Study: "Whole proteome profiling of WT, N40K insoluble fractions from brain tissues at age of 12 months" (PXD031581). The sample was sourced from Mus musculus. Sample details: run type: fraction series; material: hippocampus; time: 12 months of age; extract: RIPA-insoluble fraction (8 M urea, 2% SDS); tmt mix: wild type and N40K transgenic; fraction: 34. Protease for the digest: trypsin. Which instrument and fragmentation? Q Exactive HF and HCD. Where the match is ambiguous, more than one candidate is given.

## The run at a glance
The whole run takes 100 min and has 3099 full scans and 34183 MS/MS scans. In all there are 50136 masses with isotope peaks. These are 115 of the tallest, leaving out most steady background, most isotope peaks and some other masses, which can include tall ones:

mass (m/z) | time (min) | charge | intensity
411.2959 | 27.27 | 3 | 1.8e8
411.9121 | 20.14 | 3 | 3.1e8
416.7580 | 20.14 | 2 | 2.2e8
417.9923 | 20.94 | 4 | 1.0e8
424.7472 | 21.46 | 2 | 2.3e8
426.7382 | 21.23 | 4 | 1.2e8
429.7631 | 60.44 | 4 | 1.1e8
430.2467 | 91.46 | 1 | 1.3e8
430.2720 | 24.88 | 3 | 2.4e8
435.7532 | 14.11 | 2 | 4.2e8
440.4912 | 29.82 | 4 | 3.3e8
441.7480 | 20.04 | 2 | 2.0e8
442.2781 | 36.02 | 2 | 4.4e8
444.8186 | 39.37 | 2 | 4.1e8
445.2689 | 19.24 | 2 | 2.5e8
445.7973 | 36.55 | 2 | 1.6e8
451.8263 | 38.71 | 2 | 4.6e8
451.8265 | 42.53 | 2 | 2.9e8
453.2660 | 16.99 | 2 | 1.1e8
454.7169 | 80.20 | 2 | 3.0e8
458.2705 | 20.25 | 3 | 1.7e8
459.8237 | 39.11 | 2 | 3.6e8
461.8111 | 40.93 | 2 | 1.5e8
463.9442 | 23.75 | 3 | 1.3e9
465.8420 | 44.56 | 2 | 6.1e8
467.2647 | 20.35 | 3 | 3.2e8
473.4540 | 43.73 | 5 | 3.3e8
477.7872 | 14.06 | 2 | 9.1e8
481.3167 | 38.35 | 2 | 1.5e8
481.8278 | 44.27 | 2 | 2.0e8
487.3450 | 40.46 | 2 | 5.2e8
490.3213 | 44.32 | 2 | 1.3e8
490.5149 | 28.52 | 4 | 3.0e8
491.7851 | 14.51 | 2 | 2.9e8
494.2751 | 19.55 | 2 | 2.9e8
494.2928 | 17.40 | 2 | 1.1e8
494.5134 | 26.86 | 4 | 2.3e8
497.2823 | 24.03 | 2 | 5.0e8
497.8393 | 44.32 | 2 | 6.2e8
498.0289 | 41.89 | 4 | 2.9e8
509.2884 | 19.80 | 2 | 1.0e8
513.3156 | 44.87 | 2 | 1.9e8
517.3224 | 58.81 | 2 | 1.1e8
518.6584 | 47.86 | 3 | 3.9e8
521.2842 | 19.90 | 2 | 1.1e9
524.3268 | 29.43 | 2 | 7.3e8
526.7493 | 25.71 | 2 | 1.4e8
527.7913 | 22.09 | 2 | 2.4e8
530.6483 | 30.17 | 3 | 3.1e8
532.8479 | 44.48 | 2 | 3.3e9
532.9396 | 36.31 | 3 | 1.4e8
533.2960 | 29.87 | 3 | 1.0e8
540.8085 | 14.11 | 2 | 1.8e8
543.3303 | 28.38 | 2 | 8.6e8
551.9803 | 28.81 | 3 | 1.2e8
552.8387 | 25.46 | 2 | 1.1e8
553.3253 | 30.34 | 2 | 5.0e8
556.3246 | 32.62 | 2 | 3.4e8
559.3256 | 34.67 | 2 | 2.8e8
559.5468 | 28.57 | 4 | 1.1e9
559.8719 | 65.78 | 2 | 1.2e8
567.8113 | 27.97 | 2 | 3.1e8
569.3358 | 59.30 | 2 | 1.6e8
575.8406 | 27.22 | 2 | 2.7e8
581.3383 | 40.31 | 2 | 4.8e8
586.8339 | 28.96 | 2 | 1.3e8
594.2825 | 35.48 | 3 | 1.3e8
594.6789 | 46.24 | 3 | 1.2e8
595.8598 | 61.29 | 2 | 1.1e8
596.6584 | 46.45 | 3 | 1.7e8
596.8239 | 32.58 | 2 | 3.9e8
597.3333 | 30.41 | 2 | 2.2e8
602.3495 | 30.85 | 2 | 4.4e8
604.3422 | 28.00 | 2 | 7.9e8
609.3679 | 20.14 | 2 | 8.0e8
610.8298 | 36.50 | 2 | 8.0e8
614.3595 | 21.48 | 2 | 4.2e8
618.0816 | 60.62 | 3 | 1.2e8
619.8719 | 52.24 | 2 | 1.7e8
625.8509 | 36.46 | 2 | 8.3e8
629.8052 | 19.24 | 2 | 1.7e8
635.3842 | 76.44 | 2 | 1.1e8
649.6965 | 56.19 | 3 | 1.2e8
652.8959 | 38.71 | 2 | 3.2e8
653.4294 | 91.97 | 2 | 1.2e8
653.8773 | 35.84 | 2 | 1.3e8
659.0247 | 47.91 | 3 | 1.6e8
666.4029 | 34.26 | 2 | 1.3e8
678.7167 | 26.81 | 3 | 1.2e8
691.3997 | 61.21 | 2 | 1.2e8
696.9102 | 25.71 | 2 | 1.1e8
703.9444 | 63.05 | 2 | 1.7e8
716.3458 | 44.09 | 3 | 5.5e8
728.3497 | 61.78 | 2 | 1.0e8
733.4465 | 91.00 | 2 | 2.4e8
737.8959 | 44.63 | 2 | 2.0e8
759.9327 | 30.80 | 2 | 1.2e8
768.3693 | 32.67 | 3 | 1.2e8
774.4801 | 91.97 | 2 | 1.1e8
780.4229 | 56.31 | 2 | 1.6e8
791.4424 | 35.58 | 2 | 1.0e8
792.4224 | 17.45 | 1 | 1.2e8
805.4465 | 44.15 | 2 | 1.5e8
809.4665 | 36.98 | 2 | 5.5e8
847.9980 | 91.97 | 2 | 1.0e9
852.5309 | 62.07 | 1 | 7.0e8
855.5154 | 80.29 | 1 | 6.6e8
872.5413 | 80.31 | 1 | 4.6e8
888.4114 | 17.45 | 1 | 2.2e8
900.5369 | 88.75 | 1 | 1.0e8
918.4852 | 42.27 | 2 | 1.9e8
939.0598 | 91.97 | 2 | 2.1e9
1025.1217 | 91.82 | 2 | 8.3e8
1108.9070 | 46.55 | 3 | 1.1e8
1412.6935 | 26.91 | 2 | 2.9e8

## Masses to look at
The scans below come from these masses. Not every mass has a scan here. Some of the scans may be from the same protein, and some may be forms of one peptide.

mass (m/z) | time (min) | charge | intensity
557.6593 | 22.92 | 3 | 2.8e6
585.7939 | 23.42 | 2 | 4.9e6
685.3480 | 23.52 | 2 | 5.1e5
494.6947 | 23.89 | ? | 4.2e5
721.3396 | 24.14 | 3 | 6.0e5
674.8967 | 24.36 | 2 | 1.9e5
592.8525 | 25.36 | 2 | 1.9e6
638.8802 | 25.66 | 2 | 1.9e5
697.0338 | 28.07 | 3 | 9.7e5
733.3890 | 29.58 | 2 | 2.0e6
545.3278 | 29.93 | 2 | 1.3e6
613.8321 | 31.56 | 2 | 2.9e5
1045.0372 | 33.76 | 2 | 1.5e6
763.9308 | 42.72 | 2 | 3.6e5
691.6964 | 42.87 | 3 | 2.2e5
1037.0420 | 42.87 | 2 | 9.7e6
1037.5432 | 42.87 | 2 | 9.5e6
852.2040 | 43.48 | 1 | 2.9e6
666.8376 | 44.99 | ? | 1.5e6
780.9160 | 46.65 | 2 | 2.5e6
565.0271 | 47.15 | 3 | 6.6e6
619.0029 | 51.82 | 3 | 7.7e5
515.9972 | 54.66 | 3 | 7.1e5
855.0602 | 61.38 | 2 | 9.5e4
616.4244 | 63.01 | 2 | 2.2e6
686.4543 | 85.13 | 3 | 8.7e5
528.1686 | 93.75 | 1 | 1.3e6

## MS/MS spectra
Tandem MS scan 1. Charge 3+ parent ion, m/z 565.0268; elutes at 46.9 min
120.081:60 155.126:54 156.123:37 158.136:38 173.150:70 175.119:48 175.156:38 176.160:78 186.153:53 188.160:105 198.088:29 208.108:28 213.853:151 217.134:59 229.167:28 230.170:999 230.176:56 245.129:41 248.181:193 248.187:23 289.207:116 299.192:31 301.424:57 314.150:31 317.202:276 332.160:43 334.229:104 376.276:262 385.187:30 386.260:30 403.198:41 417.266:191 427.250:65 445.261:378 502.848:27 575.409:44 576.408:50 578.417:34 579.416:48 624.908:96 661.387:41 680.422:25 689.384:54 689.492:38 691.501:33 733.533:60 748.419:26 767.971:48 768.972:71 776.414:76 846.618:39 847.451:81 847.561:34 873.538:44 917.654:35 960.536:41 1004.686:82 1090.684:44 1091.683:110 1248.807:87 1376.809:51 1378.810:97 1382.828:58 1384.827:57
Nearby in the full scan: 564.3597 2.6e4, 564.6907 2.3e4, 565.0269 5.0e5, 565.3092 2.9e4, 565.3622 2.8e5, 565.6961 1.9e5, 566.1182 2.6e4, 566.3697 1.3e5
Assigned peaks: 376.276 y1, 733.533 y2, 846.618 y3, 917.654 y4, 1004.686 y5, 502.848 y5²⁺, 1248.807 y7, 624.908 y7²⁺, 317.202 b1, 445.261 b2, 689.384 b4, 776.414 b5, 847.451 b6, 960.536 b7, 680.422 y8-NH3²⁺, 427.250 b2-H2O, 289.207 a1, 417.266 a2, 661.387 a4, 748.419 a5, 314.150 int PFS-H2O, 332.160 int PFS, 403.198 int PFSA, 873.538 int PFSALK(tmt), 120.081 F immonium, 230.170 tag ion
Best candidate: (tmt)-SQPFSALK(tmt)K(tmt) (firm, 99%)
Source protein: Carboxypeptidase M (Cpm, Q80V42)

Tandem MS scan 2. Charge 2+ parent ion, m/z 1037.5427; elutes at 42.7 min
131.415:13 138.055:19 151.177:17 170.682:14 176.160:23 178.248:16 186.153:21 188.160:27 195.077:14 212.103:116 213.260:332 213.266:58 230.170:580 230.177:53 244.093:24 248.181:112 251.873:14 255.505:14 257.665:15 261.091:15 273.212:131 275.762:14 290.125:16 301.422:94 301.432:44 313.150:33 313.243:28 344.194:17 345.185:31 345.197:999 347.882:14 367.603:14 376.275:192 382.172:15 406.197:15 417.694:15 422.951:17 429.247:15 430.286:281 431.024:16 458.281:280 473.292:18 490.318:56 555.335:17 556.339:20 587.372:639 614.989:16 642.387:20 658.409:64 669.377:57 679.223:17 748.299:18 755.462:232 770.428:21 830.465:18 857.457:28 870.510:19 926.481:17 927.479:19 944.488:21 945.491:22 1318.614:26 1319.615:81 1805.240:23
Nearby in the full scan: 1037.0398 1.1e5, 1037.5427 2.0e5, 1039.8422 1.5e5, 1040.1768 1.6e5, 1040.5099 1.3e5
Assigned peaks: 376.275 y1, 490.318 y2, 587.372 y3, 658.409 y4, 755.462 y5, 345.197 b1, 458.281 b2, 555.335 b3, 669.377 b4, 770.428 b5, 857.457 b6, 944.488 b7, 1318.614 b10, 473.292 y2-NH3, 926.481 b7-H2O, 430.286 a2, 212.103 int PN, 244.093 int EN, 261.091 int ME, 313.150 int PNT, 230.170 tag ion, 556.339 b3 isotope, 927.479 b7-H2O isotope, 945.491 b7 isotope, 1319.615 b10 isotope
Best candidate: (tmt)-DIPNTSSMENPAPNK(tmt) with an M+1 precursor (firm, 99%)
Source protein: Adhesion G protein-coupled receptor B3 (Adgrb3, Q80ZF8)

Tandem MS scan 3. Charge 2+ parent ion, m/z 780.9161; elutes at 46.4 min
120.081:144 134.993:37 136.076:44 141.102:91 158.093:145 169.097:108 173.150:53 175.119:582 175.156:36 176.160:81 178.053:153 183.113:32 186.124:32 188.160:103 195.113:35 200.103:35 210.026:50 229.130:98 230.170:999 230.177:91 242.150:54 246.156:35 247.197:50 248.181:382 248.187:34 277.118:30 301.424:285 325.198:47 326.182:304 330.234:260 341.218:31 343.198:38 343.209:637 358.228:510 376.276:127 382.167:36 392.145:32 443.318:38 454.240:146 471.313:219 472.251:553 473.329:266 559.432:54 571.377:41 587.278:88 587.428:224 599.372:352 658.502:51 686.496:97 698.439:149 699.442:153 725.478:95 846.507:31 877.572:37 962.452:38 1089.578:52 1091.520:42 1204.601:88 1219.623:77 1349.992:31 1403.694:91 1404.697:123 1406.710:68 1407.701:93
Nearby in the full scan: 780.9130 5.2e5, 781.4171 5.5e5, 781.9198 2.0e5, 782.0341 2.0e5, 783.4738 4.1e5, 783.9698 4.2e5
Assigned peaks: 175.119 y1, 246.156 y2, 343.209 y3, 472.251 y4, 587.278 y5, 962.452 y8, 358.228 b1, 471.313 b2, 599.372 b3, 698.439 b4, 1089.578 b7, 158.093 y1-NH3, 229.130 y2-NH3, 325.198 y3-H2O, 326.182 y3-NH3, 454.240 y4-H2O, 330.234 a1, 443.318 a2, 571.377 a3, 141.102 int PA-CO, 169.097 int PA, 242.150 int IQ, 277.118 int FE, 341.218 int IQV, 392.145 int FED, 120.081 F immonium, 230.170 tag ion
Best candidate: (tmt)-QIQVFEDEPAR (firm, 99%)
Source protein: Interleukin-1 receptor accessory protein (Il1rap, Q61730)

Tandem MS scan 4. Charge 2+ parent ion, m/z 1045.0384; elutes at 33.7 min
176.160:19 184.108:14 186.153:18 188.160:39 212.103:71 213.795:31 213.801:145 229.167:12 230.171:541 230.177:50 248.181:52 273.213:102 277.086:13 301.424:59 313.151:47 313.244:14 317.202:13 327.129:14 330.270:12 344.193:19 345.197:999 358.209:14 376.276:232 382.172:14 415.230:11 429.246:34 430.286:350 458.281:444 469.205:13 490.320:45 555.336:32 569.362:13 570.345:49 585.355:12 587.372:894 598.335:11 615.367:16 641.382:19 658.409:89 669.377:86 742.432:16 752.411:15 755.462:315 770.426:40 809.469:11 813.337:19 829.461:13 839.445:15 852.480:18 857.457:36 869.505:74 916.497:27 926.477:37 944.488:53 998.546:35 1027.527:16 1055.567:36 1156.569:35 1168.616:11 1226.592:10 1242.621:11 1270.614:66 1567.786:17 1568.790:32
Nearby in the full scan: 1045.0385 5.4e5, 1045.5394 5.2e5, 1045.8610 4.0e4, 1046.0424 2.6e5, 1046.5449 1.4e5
Assigned peaks: 376.276 y1, 490.320 y2, 587.372 y3, 658.409 y4, 755.462 y5, 869.505 y6, 998.546 y7, 345.197 b1, 458.281 b2, 555.336 b3, 669.377 b4, 770.426 b5, 857.457 b6, 944.488 b7, 569.362 y3-H2O, 570.345 y3-NH3, 641.382 y4-NH3, 852.480 y6-NH3, 1168.616 y9-CH4SO, 1567.786 y13-CH4SO, 752.411 b5-H2O, 839.445 b6-H2O, 926.477 b7-H2O, 1027.527 b8-CH4SO, 1156.569 b9-CH4SO, 1270.614 b10-CH4SO, 317.202 a1, 430.286 a2, 742.432 a5, 829.461 a6, 916.497 a7, 184.108 int PN-CO, 212.103 int PN, 277.086 int M(ox)E, 313.151 int PNT, 230.171 tag ion
Best candidate: (tmt)-DIPNTSSM(ox)ENPAPNK(tmt) (firm, 99%)
Source protein: Adhesion G protein-coupled receptor B3 (Adgrb3, Q80ZF8)

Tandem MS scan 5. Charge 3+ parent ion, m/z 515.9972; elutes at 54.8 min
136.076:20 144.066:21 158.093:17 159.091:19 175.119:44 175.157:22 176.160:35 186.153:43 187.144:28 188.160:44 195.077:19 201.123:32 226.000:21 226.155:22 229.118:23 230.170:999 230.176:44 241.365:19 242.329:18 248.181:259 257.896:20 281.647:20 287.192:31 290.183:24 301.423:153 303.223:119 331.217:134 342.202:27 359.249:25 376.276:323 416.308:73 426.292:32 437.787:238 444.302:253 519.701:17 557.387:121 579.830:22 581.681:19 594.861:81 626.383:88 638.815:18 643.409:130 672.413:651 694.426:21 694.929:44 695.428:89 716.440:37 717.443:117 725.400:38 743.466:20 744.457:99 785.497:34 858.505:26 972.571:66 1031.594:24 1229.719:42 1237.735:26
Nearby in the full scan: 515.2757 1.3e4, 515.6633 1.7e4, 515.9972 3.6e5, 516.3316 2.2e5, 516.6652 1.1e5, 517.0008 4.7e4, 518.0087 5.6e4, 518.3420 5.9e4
Assigned peaks: 376.276 y1, 437.787 y5²⁺, 331.217 b1, 444.302 b2, 557.387 b3, 672.413 b4, 785.497 b5, 359.249 y1-NH3, 643.409 y3-NH3, 743.466 y4-H2O, 744.457 y4-NH3, 972.571 y6-NH3, 426.292 b2-H2O, 303.223 a1, 416.308 a2, 201.123 int LD-CO, 229.118 int LD, 342.202 int LLD, 230.170 tag ion
Best candidate: (tmt)-TLLDLTQRK(tmt) (firm, 99%)
Source protein: Adhesion G protein-coupled receptor B3 (Adgrb3, Q80ZF8)

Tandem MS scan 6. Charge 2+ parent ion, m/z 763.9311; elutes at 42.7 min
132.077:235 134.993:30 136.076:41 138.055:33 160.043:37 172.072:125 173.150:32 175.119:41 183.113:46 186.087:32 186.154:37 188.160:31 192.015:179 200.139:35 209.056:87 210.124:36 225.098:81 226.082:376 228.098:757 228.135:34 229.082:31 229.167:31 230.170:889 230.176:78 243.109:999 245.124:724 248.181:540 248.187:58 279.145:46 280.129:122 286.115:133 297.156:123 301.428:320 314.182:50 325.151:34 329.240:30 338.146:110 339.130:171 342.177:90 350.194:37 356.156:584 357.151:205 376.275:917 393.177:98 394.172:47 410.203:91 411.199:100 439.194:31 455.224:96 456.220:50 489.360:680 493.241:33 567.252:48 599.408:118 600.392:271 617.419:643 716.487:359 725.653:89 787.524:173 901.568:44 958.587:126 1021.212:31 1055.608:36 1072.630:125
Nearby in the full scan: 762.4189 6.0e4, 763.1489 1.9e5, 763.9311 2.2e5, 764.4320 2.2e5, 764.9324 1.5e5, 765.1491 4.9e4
Assigned peaks: 376.275 y1, 489.360 y2, 617.419 y3, 716.487 y4, 787.524 y5, 901.568 y6, 958.587 y7, 1072.630 y8, 228.098 b2, 356.156 b3, 455.224 b4, 599.408 y3-H2O, 600.392 y3-NH3, 1055.608 y8-NH3, 338.146 b3-H2O, 339.130 b3-NH3, 172.072 int NG, 186.087 int NA, 200.139 int QV-CO, 228.135 int QV, 243.109 int NQ, 286.115 int NGN, 342.177 int NQV, 357.151 int NGNA, 456.220 int NQVN, 230.170 tag ion
Best candidate: (ac)-ANQVNGNAVQLK(tmt) (firm, 99%)
Source protein: Heterogeneous nuclear ribonucleoprotein Q (Hnrnpr, Q8VHM5)

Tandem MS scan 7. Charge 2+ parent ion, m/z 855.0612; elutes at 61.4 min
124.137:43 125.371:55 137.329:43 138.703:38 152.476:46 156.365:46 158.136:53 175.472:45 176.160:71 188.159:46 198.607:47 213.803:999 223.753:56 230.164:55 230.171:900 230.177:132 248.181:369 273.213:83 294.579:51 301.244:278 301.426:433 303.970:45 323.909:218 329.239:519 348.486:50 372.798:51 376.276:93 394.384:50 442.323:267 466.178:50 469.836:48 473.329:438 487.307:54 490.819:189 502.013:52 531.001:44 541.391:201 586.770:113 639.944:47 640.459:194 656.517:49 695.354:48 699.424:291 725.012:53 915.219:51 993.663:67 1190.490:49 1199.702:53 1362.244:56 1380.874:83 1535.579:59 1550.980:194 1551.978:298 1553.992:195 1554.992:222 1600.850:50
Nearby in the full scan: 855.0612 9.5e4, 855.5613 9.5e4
Assigned peaks: 376.276 y1, 473.329 y2, 699.424 y4, 1380.874 y10, 329.239 b1, 442.323 b2, 541.391 b3, 640.459 b4, 993.663 b7-NH3, 301.244 a1, 230.171 tag ion
Best candidate: (tmt)-VIVVTIRPEPK(tmt) (firm, 99%)
Source protein: Adhesion G protein-coupled receptor B3 (Adgrb3, Q80ZF8)

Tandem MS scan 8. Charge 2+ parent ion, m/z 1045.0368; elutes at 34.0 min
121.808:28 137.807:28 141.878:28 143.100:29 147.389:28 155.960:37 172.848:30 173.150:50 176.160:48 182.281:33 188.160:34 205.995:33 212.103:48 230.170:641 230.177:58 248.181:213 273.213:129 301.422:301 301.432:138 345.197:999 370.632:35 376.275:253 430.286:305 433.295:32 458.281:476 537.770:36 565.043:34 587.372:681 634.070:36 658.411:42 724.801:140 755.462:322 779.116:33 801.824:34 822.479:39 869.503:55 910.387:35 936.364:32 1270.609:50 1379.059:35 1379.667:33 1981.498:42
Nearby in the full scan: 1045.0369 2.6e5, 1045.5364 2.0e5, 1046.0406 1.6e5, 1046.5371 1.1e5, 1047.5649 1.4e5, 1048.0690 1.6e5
The same precursor as scan 4 and at about the same time. Shared peaks include scan 4's b1, b2, y1, y3, y4, y5 and y6.
Assigned peaks: 376.275 y1, 587.372 y3, 658.411 y4, 755.462 y5, 869.503 y6, 345.197 b1, 458.281 b2, 1270.609 b10-CH4SO, 430.286 a2, 212.103 int PN, 230.170 tag ion
Best candidate: (tmt)-DIPNTSSM(ox)ENPAPNK(tmt) (firm, 99%)
Source protein: Adhesion G protein-coupled receptor B3 (Adgrb3, Q80ZF8)

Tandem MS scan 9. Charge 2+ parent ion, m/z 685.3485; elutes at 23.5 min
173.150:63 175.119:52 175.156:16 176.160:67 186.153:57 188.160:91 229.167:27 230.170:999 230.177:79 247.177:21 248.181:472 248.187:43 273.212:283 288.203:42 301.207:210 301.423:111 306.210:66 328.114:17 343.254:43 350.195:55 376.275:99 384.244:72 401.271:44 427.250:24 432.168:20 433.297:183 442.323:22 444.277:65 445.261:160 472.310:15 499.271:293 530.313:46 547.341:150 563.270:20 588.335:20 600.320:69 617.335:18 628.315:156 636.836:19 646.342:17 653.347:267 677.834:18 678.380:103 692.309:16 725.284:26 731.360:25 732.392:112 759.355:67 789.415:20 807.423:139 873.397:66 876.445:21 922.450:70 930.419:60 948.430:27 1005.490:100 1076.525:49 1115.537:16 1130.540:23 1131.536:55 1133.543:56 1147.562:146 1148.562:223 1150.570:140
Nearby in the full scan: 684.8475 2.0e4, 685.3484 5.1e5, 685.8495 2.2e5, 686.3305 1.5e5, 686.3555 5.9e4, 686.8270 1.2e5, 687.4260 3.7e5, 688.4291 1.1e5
Assigned peaks: 376.275 y1, 433.297 y2, 547.341 y3, 678.380 y4, 807.423 y5, 922.450 y6, 301.207 b1, 563.270 b3, 692.309 b4, 530.313 y3-NH3, 789.415 y5-H2O, 1005.490 y7-CH4SO, 384.244 b2-CH4SO, 499.271 b3-CH4SO, 628.315 b4-CH4SO, 759.355 b5-CH4SO, 873.397 b6-CH4SO, 930.419 b7-CH4SO, 273.212 a1, 653.347 precursor-CH4SO²⁺, 230.170 tag ion
Best candidate: (tmt)-AM(ox)DEMNGK(tmt) (firm, 99%)
Source protein: Heterogeneous nuclear ribonucleoprotein Q (Hnrnpr, Q8VHM5)

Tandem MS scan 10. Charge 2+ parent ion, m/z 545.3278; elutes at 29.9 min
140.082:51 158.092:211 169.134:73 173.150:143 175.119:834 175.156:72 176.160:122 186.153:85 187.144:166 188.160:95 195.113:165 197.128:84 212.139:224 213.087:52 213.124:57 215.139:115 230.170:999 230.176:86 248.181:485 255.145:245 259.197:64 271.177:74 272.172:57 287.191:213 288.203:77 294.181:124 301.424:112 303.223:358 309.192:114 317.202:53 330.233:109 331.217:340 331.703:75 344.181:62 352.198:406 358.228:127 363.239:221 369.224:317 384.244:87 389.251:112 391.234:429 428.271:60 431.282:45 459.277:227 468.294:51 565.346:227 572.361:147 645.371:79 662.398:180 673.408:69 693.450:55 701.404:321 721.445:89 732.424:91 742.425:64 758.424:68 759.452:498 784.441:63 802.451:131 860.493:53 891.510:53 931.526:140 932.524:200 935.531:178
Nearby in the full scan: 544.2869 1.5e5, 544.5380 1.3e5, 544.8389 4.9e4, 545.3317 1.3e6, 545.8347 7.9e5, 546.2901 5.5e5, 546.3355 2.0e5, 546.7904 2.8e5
Assigned peaks: 175.119 y1, 288.203 y2, 389.251 y3, 732.424 y6, 358.228 b1, 459.277 b2, 572.361 b3, 701.404 b4, 802.451 b5, 158.092 y1-NH3, 271.177 y2-NH3, 784.441 b5-H2O, 330.233 a1, 431.282 a2, 673.408 a4, 344.181 int TLE, 230.170 tag ion
Best candidate: (tmt)-QTLETIR (firm, 99%)
Source protein: Teneurin-4 (Tenm4, Q3UHK6)
Further peaks fit a co-eluting peptide: (tmt)-TPPPVPPR [z=2] - 272.172 y2, 369.224 y3, 428.271 b2, 468.294 y4, 565.346 y5, 662.398 y6, 721.445 b5, 759.452 y7

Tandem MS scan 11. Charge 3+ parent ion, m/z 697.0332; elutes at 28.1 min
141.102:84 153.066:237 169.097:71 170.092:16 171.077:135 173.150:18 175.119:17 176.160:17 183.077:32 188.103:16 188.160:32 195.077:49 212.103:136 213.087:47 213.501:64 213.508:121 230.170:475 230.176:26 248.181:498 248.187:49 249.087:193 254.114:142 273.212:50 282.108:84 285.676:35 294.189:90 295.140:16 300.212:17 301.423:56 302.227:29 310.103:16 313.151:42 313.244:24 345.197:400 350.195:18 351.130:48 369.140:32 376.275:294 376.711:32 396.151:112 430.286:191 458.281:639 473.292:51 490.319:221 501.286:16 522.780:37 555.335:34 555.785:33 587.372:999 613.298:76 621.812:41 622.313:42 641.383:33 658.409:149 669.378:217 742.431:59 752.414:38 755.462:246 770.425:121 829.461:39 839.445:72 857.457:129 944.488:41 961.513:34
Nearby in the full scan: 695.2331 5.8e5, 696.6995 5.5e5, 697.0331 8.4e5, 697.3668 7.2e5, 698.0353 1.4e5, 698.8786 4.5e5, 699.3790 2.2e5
Same neutral mass as scan 4, in a different charge state, but 6 min earlier. The peaks in common include scan 4's b5, b6, b7, y1, y2, y3, y4 and y5.
Assigned peaks: 376.275 y1, 490.319 y2, 587.372 y3, 294.189 y3²⁺, 658.409 y4, 755.462 y5, 345.197 b1, 458.281 b2, 555.335 b3, 669.378 b4, 770.425 b5, 857.457 b6, 944.488 b7, 473.292 y2-NH3, 285.676 y3-NH3²⁺, 641.383 y4-NH3, 752.414 b5-H2O, 839.445 b6-H2O, 430.286 a2, 742.431 a5, 829.461 a6, 141.102 int PA-CO, 169.097 int PA, 212.103 int PN, 295.140 int PNT-H2O, 313.151 int PNT, 230.170 tag ion
Best candidate: (tmt)-DIPNTSSM(ox)ENPAPNK(tmt) (good, 90%)
Source protein: Adhesion G protein-coupled receptor B3 (Adgrb3, Q80ZF8)

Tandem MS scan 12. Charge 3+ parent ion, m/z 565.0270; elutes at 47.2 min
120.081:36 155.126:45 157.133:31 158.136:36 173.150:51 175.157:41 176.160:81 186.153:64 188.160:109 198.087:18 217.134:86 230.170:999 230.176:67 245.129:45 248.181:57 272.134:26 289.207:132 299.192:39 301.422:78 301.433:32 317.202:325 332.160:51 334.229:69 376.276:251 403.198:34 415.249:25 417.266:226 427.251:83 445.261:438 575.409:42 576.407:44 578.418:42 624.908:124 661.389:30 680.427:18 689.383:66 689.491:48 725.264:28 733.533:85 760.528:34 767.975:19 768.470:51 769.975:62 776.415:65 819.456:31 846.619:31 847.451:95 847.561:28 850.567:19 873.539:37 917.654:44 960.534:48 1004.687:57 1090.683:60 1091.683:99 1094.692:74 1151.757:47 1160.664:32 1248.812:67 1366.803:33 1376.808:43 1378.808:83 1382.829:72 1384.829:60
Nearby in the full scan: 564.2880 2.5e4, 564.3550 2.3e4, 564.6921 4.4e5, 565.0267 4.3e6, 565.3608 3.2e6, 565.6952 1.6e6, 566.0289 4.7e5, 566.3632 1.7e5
The same precursor as scan 1 and at about the same time. The peaks in common include that scan's b7, y1, y2, y3, y4, y5, y7 and y7²⁺.
Assigned peaks: 376.276 y1, 733.533 y2, 846.619 y3, 917.654 y4, 1004.687 y5, 1151.757 y6, 1248.812 y7, 624.908 y7²⁺, 317.202 b1, 445.261 b2, 689.383 b4, 776.415 b5, 847.451 b6, 960.534 b7, 680.427 y8-NH3²⁺, 427.251 b2-H2O, 289.207 a1, 417.266 a2, 661.389 a4, 819.456 a6, 217.134 int PF-CO, 245.129 int PF, 332.160 int PFS, 403.198 int PFSA, 873.539 int PFSALK(tmt), 120.081 F immonium, 230.170 tag ion
Best candidate: (tmt)-SQPFSALK(tmt)K(tmt) (firm, 99%)
Source protein: Carboxypeptidase M (Cpm, Q80V42)

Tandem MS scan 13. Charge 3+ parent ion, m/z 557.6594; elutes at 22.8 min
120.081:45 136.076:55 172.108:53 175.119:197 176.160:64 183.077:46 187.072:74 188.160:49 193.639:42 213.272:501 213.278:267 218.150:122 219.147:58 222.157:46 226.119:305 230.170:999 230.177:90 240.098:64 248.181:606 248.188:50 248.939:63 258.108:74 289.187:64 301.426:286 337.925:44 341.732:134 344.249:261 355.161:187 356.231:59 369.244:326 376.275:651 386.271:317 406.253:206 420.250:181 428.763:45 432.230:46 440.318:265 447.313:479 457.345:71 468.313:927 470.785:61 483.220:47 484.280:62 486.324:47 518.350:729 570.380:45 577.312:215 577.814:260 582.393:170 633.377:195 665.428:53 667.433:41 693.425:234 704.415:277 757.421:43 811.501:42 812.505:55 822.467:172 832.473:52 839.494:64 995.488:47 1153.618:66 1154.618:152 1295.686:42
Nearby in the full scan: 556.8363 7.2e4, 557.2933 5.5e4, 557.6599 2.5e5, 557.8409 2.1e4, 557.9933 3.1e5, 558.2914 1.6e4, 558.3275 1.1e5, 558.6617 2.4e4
Assigned peaks: 376.275 y1, 447.313 y2, 518.350 y3, 633.377 y4, 704.415 y5, 832.473 y6, 386.271 b1, 193.639 b1²⁺, 582.393 b3, 839.494 b5, 420.250 b5²⁺, 484.280 b6²⁺, 1153.618 b8, 577.312 b8²⁺, 1295.686 b10, 468.313 b2-NH3, 693.425 b4-NH3, 822.467 b5-NH3, 457.345 a2, 811.501 a5, 187.072 int AD, 226.119 int PQ, 240.098 int QE-H2O, 258.108 int QE, 355.161 int PQE, 483.220 int PQEQ, 230.170 tag ion, 577.814 b8²⁺ isotope
Best candidate: (tmt)-RVPQEQADAAK(tmt) (firm, 99%)
Source protein: Adhesion G protein-coupled receptor B3 (Adgrb3, Q80ZF8)

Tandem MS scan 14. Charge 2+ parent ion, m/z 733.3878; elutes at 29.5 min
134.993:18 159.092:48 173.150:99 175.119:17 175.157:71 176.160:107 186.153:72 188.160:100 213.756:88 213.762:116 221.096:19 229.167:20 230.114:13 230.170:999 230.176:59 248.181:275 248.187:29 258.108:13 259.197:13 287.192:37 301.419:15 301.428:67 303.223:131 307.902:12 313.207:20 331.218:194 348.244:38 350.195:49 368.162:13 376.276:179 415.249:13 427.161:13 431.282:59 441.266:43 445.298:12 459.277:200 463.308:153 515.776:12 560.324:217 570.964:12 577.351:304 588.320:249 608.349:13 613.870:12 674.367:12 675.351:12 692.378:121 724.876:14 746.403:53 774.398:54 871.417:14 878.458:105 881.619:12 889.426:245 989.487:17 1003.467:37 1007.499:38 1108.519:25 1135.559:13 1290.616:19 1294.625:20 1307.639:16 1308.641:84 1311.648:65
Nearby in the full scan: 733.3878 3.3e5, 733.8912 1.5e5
Assigned peaks: 376.276 y1, 463.308 y2, 577.351 y3, 692.378 y4, 878.458 y5, 1007.499 y6, 1135.559 y7, 331.218 b1, 459.277 b2, 588.320 b3, 774.398 b4, 889.426 b5, 1003.467 b6, 445.298 y2-H2O, 674.367 y4-H2O, 675.351 y4-NH3, 989.487 y6-H2O, 441.266 b2-H2O, 871.417 b5-H2O, 303.223 a1, 431.282 a2, 560.324 a3, 746.403 a4, 724.876 precursor-NH3²⁺, 230.114 int QE-CO, 258.108 int QE, 159.092 W immonium, 230.170 tag ion
Best candidate: (tmt)-TQEWDNSK(tmt) (firm, 99%)
Source protein: Teneurin-4 (Tenm4, Q3UHK6)

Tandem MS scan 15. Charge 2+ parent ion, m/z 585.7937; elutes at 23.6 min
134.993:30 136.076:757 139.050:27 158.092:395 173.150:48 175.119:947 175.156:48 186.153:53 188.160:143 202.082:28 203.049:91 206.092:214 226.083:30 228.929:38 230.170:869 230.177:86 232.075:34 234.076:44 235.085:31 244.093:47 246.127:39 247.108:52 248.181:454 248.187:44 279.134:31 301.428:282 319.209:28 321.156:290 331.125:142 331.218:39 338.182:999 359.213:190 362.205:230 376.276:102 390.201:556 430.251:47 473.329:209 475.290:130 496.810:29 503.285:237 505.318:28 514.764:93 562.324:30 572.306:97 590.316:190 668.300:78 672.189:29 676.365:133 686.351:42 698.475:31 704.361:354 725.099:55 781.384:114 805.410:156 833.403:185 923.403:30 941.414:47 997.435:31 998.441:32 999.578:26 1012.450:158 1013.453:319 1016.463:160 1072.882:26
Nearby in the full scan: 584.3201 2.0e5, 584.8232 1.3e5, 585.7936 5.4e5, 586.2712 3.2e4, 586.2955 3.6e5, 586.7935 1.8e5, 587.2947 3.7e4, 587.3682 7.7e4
Assigned peaks: 175.119 y1, 338.182 y2, 668.300 y5, 781.384 y6, 390.201 b1, 503.285 b2, 590.316 b3, 704.361 b4, 833.403 b5, 158.092 y1-NH3, 321.156 y2-NH3, 572.306 b3-H2O, 686.351 b4-H2O, 362.205 a1, 475.290 a2, 562.324 a3, 676.365 a4, 805.410 a5, 202.082 int SN, 226.083 int NE-H2O, 244.093 int NE, 331.125 int SNE, 136.076 Y immonium, 230.170 tag ion
Best candidate: (tmt)-C(cam)ISNEYR (firm, 99%)
Source protein: Adhesion G protein-coupled receptor B3 (Adgrb3, Q80ZF8)

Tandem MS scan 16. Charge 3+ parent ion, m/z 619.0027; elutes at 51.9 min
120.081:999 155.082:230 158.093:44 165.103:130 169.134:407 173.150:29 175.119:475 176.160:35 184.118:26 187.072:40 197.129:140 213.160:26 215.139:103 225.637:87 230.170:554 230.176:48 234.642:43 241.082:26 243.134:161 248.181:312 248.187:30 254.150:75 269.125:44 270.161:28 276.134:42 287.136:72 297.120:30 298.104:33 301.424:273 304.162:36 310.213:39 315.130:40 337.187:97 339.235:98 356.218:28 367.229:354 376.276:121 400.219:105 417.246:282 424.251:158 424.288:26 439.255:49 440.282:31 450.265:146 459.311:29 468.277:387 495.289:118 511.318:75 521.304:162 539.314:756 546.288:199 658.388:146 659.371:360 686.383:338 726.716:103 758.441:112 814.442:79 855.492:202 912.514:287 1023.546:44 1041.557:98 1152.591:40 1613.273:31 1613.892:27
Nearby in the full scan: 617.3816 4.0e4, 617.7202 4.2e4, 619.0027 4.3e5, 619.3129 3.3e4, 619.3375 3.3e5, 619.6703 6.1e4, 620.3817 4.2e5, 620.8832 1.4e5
Assigned peaks: 175.119 y1, 304.162 y2, 417.246 y3, 546.288 y4, 659.371 y5, 758.441 y6, 855.492 y7, 912.514 y8, 1041.557 y9, 367.229 b1, 184.118 b1²⁺, 468.277 b2, 234.642 b2²⁺, 539.314 b3, 270.161 b3²⁺, 686.383 b4, 814.442 b5, 158.093 y1-NH3, 287.136 y2-NH3, 400.219 y3-NH3, 1023.546 y9-H2O, 1152.591 y10-NH3, 450.265 b2-H2O, 225.637 b2-H2O²⁺, 521.304 b3-H2O, 339.235 a1, 440.282 a2, 511.318 a3, 658.388 a4, 155.082 int GP, 169.134 int PV-CO, 187.072 int EG, 197.129 int PV, 213.160 int VL, 215.139 int LE-CO, 243.134 int LE, 254.150 int GPV, 276.134 int FQ, 297.120 int QEG-H2O, 310.213 int PVL, 315.130 int QEG, 356.218 int LEL, 439.255 int PVLE, 120.081 F immonium, 230.170 tag ion
Best candidate: (tmt)-HTAFQEGPVLELER (firm, 99%)
Source protein: Corrinoid adenosyltransferase MMAB (Mmab, Q9D273)

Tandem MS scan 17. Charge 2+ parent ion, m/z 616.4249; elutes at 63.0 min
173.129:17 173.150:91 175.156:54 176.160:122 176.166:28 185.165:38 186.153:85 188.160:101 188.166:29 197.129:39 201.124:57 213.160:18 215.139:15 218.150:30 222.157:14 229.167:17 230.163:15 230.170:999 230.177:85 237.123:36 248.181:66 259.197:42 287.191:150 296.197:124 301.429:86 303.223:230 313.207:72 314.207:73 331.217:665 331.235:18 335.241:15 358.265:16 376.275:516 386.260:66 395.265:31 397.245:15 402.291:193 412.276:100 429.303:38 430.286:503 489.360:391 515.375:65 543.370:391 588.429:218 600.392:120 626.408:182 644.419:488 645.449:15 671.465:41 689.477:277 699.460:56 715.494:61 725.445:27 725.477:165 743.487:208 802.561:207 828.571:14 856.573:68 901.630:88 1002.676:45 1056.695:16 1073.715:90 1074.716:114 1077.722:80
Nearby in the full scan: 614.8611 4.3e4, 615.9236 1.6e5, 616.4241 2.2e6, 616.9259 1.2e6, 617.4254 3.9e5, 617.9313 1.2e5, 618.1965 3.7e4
Assigned peaks: 376.275 y1, 489.360 y2, 588.429 y3, 689.477 y4, 802.561 y5, 901.630 y6, 331.217 b1, 430.286 b2, 543.370 b3, 644.419 b4, 743.487 b5, 856.573 b6, 358.265 y1-H2O, 671.465 y4-H2O, 412.276 b2-H2O, 626.408 b4-H2O, 725.477 b5-H2O, 303.223 a1, 402.291 a2, 515.375 a3, 715.494 a5, 828.571 a6, 173.129 int TV-CO, 185.165 int VL-CO, 197.129 int LT-H2O, 201.124 int TV, 213.160 int VL, 215.139 int LT, 296.197 int VLT-H2O, 314.207 int VLT, 230.170 tag ion
Best candidate: (tmt)-TVLTVIK(tmt) (firm, 99%)
Source protein: Interleukin-1 receptor accessory protein (Il1rap, Q61730)

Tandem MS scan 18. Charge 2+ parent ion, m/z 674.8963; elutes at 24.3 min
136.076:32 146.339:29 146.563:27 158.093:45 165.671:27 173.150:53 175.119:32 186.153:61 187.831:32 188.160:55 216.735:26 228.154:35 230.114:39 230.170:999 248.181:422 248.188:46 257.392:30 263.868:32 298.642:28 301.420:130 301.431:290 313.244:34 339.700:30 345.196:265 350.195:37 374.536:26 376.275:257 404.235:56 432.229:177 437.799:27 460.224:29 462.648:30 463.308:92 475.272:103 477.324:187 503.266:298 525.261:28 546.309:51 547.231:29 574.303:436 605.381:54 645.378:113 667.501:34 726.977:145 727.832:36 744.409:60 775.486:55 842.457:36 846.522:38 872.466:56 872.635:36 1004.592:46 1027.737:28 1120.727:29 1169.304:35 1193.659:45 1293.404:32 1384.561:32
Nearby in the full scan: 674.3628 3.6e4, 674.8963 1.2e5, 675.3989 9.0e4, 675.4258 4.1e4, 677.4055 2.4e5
Assigned peaks: 376.275 y1, 477.324 y2, 605.381 y3, 775.486 y5, 846.522 y6, 1004.592 y8, 345.196 b1, 432.229 b2, 503.266 b3, 574.303 b4, 744.409 b6, 872.466 b7, 404.235 a2, 475.272 a3, 546.309 a4, 230.114 int SAA, 230.170 tag ion
Best candidate: (tmt)-DSAAVAQTK(tmt) (firm, 99%)
Source protein: Protein FAM161B (Fam161b, Q8CB59)

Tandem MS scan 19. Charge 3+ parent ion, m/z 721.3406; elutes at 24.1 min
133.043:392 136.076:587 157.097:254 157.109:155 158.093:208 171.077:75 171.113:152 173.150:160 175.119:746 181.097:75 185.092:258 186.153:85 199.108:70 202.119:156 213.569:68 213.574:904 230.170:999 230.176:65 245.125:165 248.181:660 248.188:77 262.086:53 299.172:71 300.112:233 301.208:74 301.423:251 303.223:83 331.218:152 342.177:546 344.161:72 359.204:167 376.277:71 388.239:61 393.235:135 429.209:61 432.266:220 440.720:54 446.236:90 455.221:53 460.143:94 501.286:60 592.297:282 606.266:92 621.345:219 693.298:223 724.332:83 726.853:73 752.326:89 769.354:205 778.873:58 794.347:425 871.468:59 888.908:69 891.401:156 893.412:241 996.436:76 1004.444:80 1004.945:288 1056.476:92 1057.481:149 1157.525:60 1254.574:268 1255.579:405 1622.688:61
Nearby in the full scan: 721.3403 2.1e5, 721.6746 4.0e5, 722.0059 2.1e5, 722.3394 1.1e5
Assigned peaks: 175.119 y1, 359.204 y3, 446.236 y4, 606.266 y5, 693.298 y6, 794.347 y7, 893.412 y8, 1056.476 y9, 1157.525 y10, 1254.574 y11, 331.218 b1, 432.266 b2, 592.297 b3, 752.326 b4, 778.873 b11²⁺, 157.109 y1-H2O, 158.093 y1-NH3, 245.125 y2-NH3, 342.177 y3-NH3, 429.209 y4-NH3, 891.401 b5-NH3, 303.223 a1, 724.332 a4, 157.097 int SP-CO, 171.113 int PT-CO, 181.097 int PT-H2O, 185.092 int SP, 199.108 int PT, 262.086 int TC(cam), 133.043 C(cam) immonium, 136.076 Y immonium, 230.170 tag ion, 1255.579 y11 isotope
Best candidate: (tmt)-TTC(cam)C(cam)RPTYVTSC(cam)SPSR (firm, 99%)
Source protein: Keratin associated protein 9-5 (Krtap9-5, A2A5X3) (or a close relative), a common contaminant

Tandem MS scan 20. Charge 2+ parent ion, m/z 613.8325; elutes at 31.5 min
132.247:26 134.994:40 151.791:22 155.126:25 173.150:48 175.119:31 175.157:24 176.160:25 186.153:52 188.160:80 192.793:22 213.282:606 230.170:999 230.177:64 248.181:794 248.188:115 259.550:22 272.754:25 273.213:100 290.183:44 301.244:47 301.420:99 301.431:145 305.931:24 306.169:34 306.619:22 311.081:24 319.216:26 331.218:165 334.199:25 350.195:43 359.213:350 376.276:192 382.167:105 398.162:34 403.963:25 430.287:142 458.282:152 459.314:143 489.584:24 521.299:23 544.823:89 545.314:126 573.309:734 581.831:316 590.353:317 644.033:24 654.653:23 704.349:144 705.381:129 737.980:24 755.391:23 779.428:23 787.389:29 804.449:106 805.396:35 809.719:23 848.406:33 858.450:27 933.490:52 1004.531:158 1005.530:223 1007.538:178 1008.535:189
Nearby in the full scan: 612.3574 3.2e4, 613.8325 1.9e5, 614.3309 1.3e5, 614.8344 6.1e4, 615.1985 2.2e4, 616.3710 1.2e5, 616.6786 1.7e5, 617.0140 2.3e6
Assigned peaks: nothing assigned
Best candidate: unidentified

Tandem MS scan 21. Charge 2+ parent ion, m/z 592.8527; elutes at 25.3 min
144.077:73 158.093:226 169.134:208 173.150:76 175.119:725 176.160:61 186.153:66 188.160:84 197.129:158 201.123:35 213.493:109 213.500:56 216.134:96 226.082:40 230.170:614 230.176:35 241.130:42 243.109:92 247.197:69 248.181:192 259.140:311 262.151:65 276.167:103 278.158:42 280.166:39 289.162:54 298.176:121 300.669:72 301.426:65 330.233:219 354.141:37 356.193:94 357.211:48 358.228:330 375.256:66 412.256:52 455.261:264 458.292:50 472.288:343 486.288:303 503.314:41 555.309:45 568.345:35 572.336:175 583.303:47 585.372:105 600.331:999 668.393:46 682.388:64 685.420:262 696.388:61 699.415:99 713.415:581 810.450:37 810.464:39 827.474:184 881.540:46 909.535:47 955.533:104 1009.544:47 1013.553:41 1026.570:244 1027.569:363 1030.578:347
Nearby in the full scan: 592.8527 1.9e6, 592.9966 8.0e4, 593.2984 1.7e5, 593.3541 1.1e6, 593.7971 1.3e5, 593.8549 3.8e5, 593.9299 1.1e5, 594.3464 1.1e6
Assigned peaks: 175.119 y1, 276.167 y2, 472.288 y4, 585.372 y5, 699.415 y6, 827.474 y7, 358.228 b1, 486.288 b2, 600.331 b3, 713.415 b4, 810.464 b5, 909.535 b6, 158.093 y1-NH3, 259.140 y2-NH3, 455.261 y4-NH3, 568.345 y5-NH3, 682.388 y6-NH3, 810.450 y7-NH3, 583.303 b3-NH3, 696.388 b4-NH3, 330.233 a1, 458.292 a2, 572.336 a3, 685.420 a4, 881.540 a6, 169.134 int PV-CO, 197.129 int PV, 201.123 int VT, 243.109 int QN, 280.166 int PVT-H2O, 298.176 int PVT, 356.193 int QNL, 230.170 tag ion
Best candidate: (tmt)-QQNLPVTR (firm, 99%)
Source protein: Sec1 family domain-containing protein 1 (Scfd1, Q8BRF7)

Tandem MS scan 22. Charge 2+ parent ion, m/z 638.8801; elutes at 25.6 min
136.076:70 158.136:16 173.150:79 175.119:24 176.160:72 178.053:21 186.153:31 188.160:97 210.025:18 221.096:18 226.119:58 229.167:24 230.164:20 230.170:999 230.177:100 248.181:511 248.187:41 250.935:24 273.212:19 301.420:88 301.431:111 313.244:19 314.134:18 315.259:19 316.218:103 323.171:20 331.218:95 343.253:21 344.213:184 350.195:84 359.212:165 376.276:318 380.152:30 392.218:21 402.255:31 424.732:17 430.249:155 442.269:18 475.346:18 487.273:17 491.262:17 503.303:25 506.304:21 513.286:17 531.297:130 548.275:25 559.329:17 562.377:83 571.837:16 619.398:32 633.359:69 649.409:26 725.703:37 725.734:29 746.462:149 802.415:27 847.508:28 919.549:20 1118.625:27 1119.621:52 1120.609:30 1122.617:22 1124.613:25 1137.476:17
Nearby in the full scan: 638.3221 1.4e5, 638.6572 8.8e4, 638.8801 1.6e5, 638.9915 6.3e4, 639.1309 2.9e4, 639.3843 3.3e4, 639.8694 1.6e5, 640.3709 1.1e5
Assigned peaks: 376.276 y1, 475.346 y2, 562.377 y3, 649.409 y4, 746.462 y5, 847.508 y6, 359.212 b1, 430.249 b2, 531.297 b3, 802.415 b6, 513.286 b3-H2O, 331.218 a1, 402.255 a2, 503.303 a3, 230.170 tag ion
Best candidate: (tmt)-EATPSSVK(tmt) (firm, 99%)
Source protein: P2Y purinoceptor 13 (P2ry13, Q9D8I2)

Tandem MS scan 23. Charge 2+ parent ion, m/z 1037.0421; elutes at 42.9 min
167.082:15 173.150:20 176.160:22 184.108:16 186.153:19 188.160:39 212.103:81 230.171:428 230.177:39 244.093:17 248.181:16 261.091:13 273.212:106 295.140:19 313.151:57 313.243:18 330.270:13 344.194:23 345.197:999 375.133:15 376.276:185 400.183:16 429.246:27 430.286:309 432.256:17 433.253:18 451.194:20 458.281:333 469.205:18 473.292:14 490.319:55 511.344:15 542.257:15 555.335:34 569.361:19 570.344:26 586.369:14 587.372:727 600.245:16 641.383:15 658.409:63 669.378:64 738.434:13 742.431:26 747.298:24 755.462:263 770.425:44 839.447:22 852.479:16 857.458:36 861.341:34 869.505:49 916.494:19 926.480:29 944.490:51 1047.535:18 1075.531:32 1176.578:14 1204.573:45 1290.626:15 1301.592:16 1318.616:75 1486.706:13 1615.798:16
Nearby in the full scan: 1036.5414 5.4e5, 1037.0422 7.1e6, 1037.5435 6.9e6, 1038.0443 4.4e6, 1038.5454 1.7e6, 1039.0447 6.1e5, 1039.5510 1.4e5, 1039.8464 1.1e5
Against scan 8, the neutral mass is about 15.99 Da lighter. Shared peaks include scan 8's b1, b2, y1, y3, y4, y5 and y6.
Assigned peaks: 376.276 y1, 490.319 y2, 587.372 y3, 658.409 y4, 755.462 y5, 869.505 y6, 1615.798 y13, 345.197 b1, 458.281 b2, 555.335 b3, 669.378 b4, 770.425 b5, 857.458 b6, 944.490 b7, 1075.531 b8, 1204.573 b9, 1318.616 b10, 1486.706 b12, 473.292 y2-NH3, 569.361 y3-H2O, 570.344 y3-NH3, 641.383 y4-NH3, 738.434 y5-NH3, 852.479 y6-NH3, 839.447 b6-H2O, 926.480 b7-H2O, 1301.592 b10-NH3, 430.286 a2, 742.431 a5, 916.494 a7, 1047.535 a8, 1176.578 a9, 1290.626 a10, 184.108 int PN-CO, 212.103 int PN, 244.093 int EN, 261.091 int ME, 295.140 int PNT-H2O, 313.151 int PNT, 375.133 int MEN, 400.183 int PNTS, 230.171 tag ion
Best candidate: (tmt)-DIPNTSSMENPAPNK(tmt) (firm, 99%)
Source protein: Adhesion G protein-coupled receptor B3 (Adgrb3, Q80ZF8)

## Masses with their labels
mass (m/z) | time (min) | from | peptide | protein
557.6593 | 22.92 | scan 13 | (tmt)-RVPQEQADAAK(tmt) | Adgrb3
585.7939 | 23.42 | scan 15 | (tmt)-C(cam)ISNEYR | Adgrb3
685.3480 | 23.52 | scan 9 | (tmt)-AM(ox)DEMNGK(tmt) | Hnrnpr
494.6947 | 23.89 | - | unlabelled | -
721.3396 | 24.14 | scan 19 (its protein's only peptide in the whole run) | (tmt)-TTC(cam)C(cam)RPTYVTSC(cam)SPSR | Krtap9-5 (or a close relative), a contaminant (rests on one peptide)
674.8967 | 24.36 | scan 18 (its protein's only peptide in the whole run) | (tmt)-DSAAVAQTK(tmt) | Fam161b (rests on one peptide)
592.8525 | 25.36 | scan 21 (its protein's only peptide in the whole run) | (tmt)-QQNLPVTR | Scfd1 (rests on one peptide)
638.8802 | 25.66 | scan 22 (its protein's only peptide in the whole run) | (tmt)-EATPSSVK(tmt) | P2ry13 (rests on one peptide)
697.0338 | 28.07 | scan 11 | (tmt)-DIPNTSSM(ox)ENPAPNK(tmt) | Adgrb3
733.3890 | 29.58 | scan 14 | (tmt)-TQEWDNSK(tmt) | Tenm4
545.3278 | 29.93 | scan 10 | (tmt)-QTLETIR | Tenm4
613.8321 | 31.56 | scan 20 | unlabelled | -
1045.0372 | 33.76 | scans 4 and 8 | (tmt)-DIPNTSSM(ox)ENPAPNK(tmt) | Adgrb3
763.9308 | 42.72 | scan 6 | (ac)-ANQVNGNAVQLK(tmt) | Hnrnpr
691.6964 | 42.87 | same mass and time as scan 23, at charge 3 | (tmt)-DIPNTSSMENPAPNK(tmt) | Adgrb3
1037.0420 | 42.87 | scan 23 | (tmt)-DIPNTSSMENPAPNK(tmt) | Adgrb3
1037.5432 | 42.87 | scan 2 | (tmt)-DIPNTSSMENPAPNK(tmt) with an M+1 precursor | Adgrb3
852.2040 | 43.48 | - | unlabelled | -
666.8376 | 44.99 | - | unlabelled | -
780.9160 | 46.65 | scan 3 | (tmt)-QIQVFEDEPAR | Il1rap
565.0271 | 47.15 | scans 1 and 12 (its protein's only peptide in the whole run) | (tmt)-SQPFSALK(tmt)K(tmt) | Cpm (rests on one peptide)
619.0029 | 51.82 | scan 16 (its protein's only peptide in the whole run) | (tmt)-HTAFQEGPVLELER | Mmab (rests on one peptide)
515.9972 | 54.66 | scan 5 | (tmt)-TLLDLTQRK(tmt) | Adgrb3
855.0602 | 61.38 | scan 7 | (tmt)-VIVVTIRPEPK(tmt) | Adgrb3
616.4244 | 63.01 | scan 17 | (tmt)-TVLTVIK(tmt) | Il1rap
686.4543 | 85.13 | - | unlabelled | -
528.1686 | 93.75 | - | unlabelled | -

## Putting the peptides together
- Scans 2, 4, 5, 7, 8, 11, 13, 15 and 23: 5 peptides of Adhesion G protein-coupled receptor B3 (Adgrb3, Q80ZF8). These scans cover residues 274-284, 567-573, 601-609, 787-797 and 1453-1467 of its 1522 residues.
- Scans 3 and 17: 2 peptides of Interleukin-1 receptor accessory protein (Il1rap, Q61730). These scans cover residues 34-44 and 519-525 of its 570 residues.
- Scans 6 and 9: 2 peptides of Heterogeneous nuclear ribonucleoprotein Q (Hnrnpr, Q8VHM5). These scans cover residues 2-13 and 390-397 of its 632 residues.
- Scans 10 and 14: 2 peptides of Teneurin-4 (Tenm4, Q3UHK6). These scans cover residues 1966-1972 and 2512-2519 of its 2771 residues.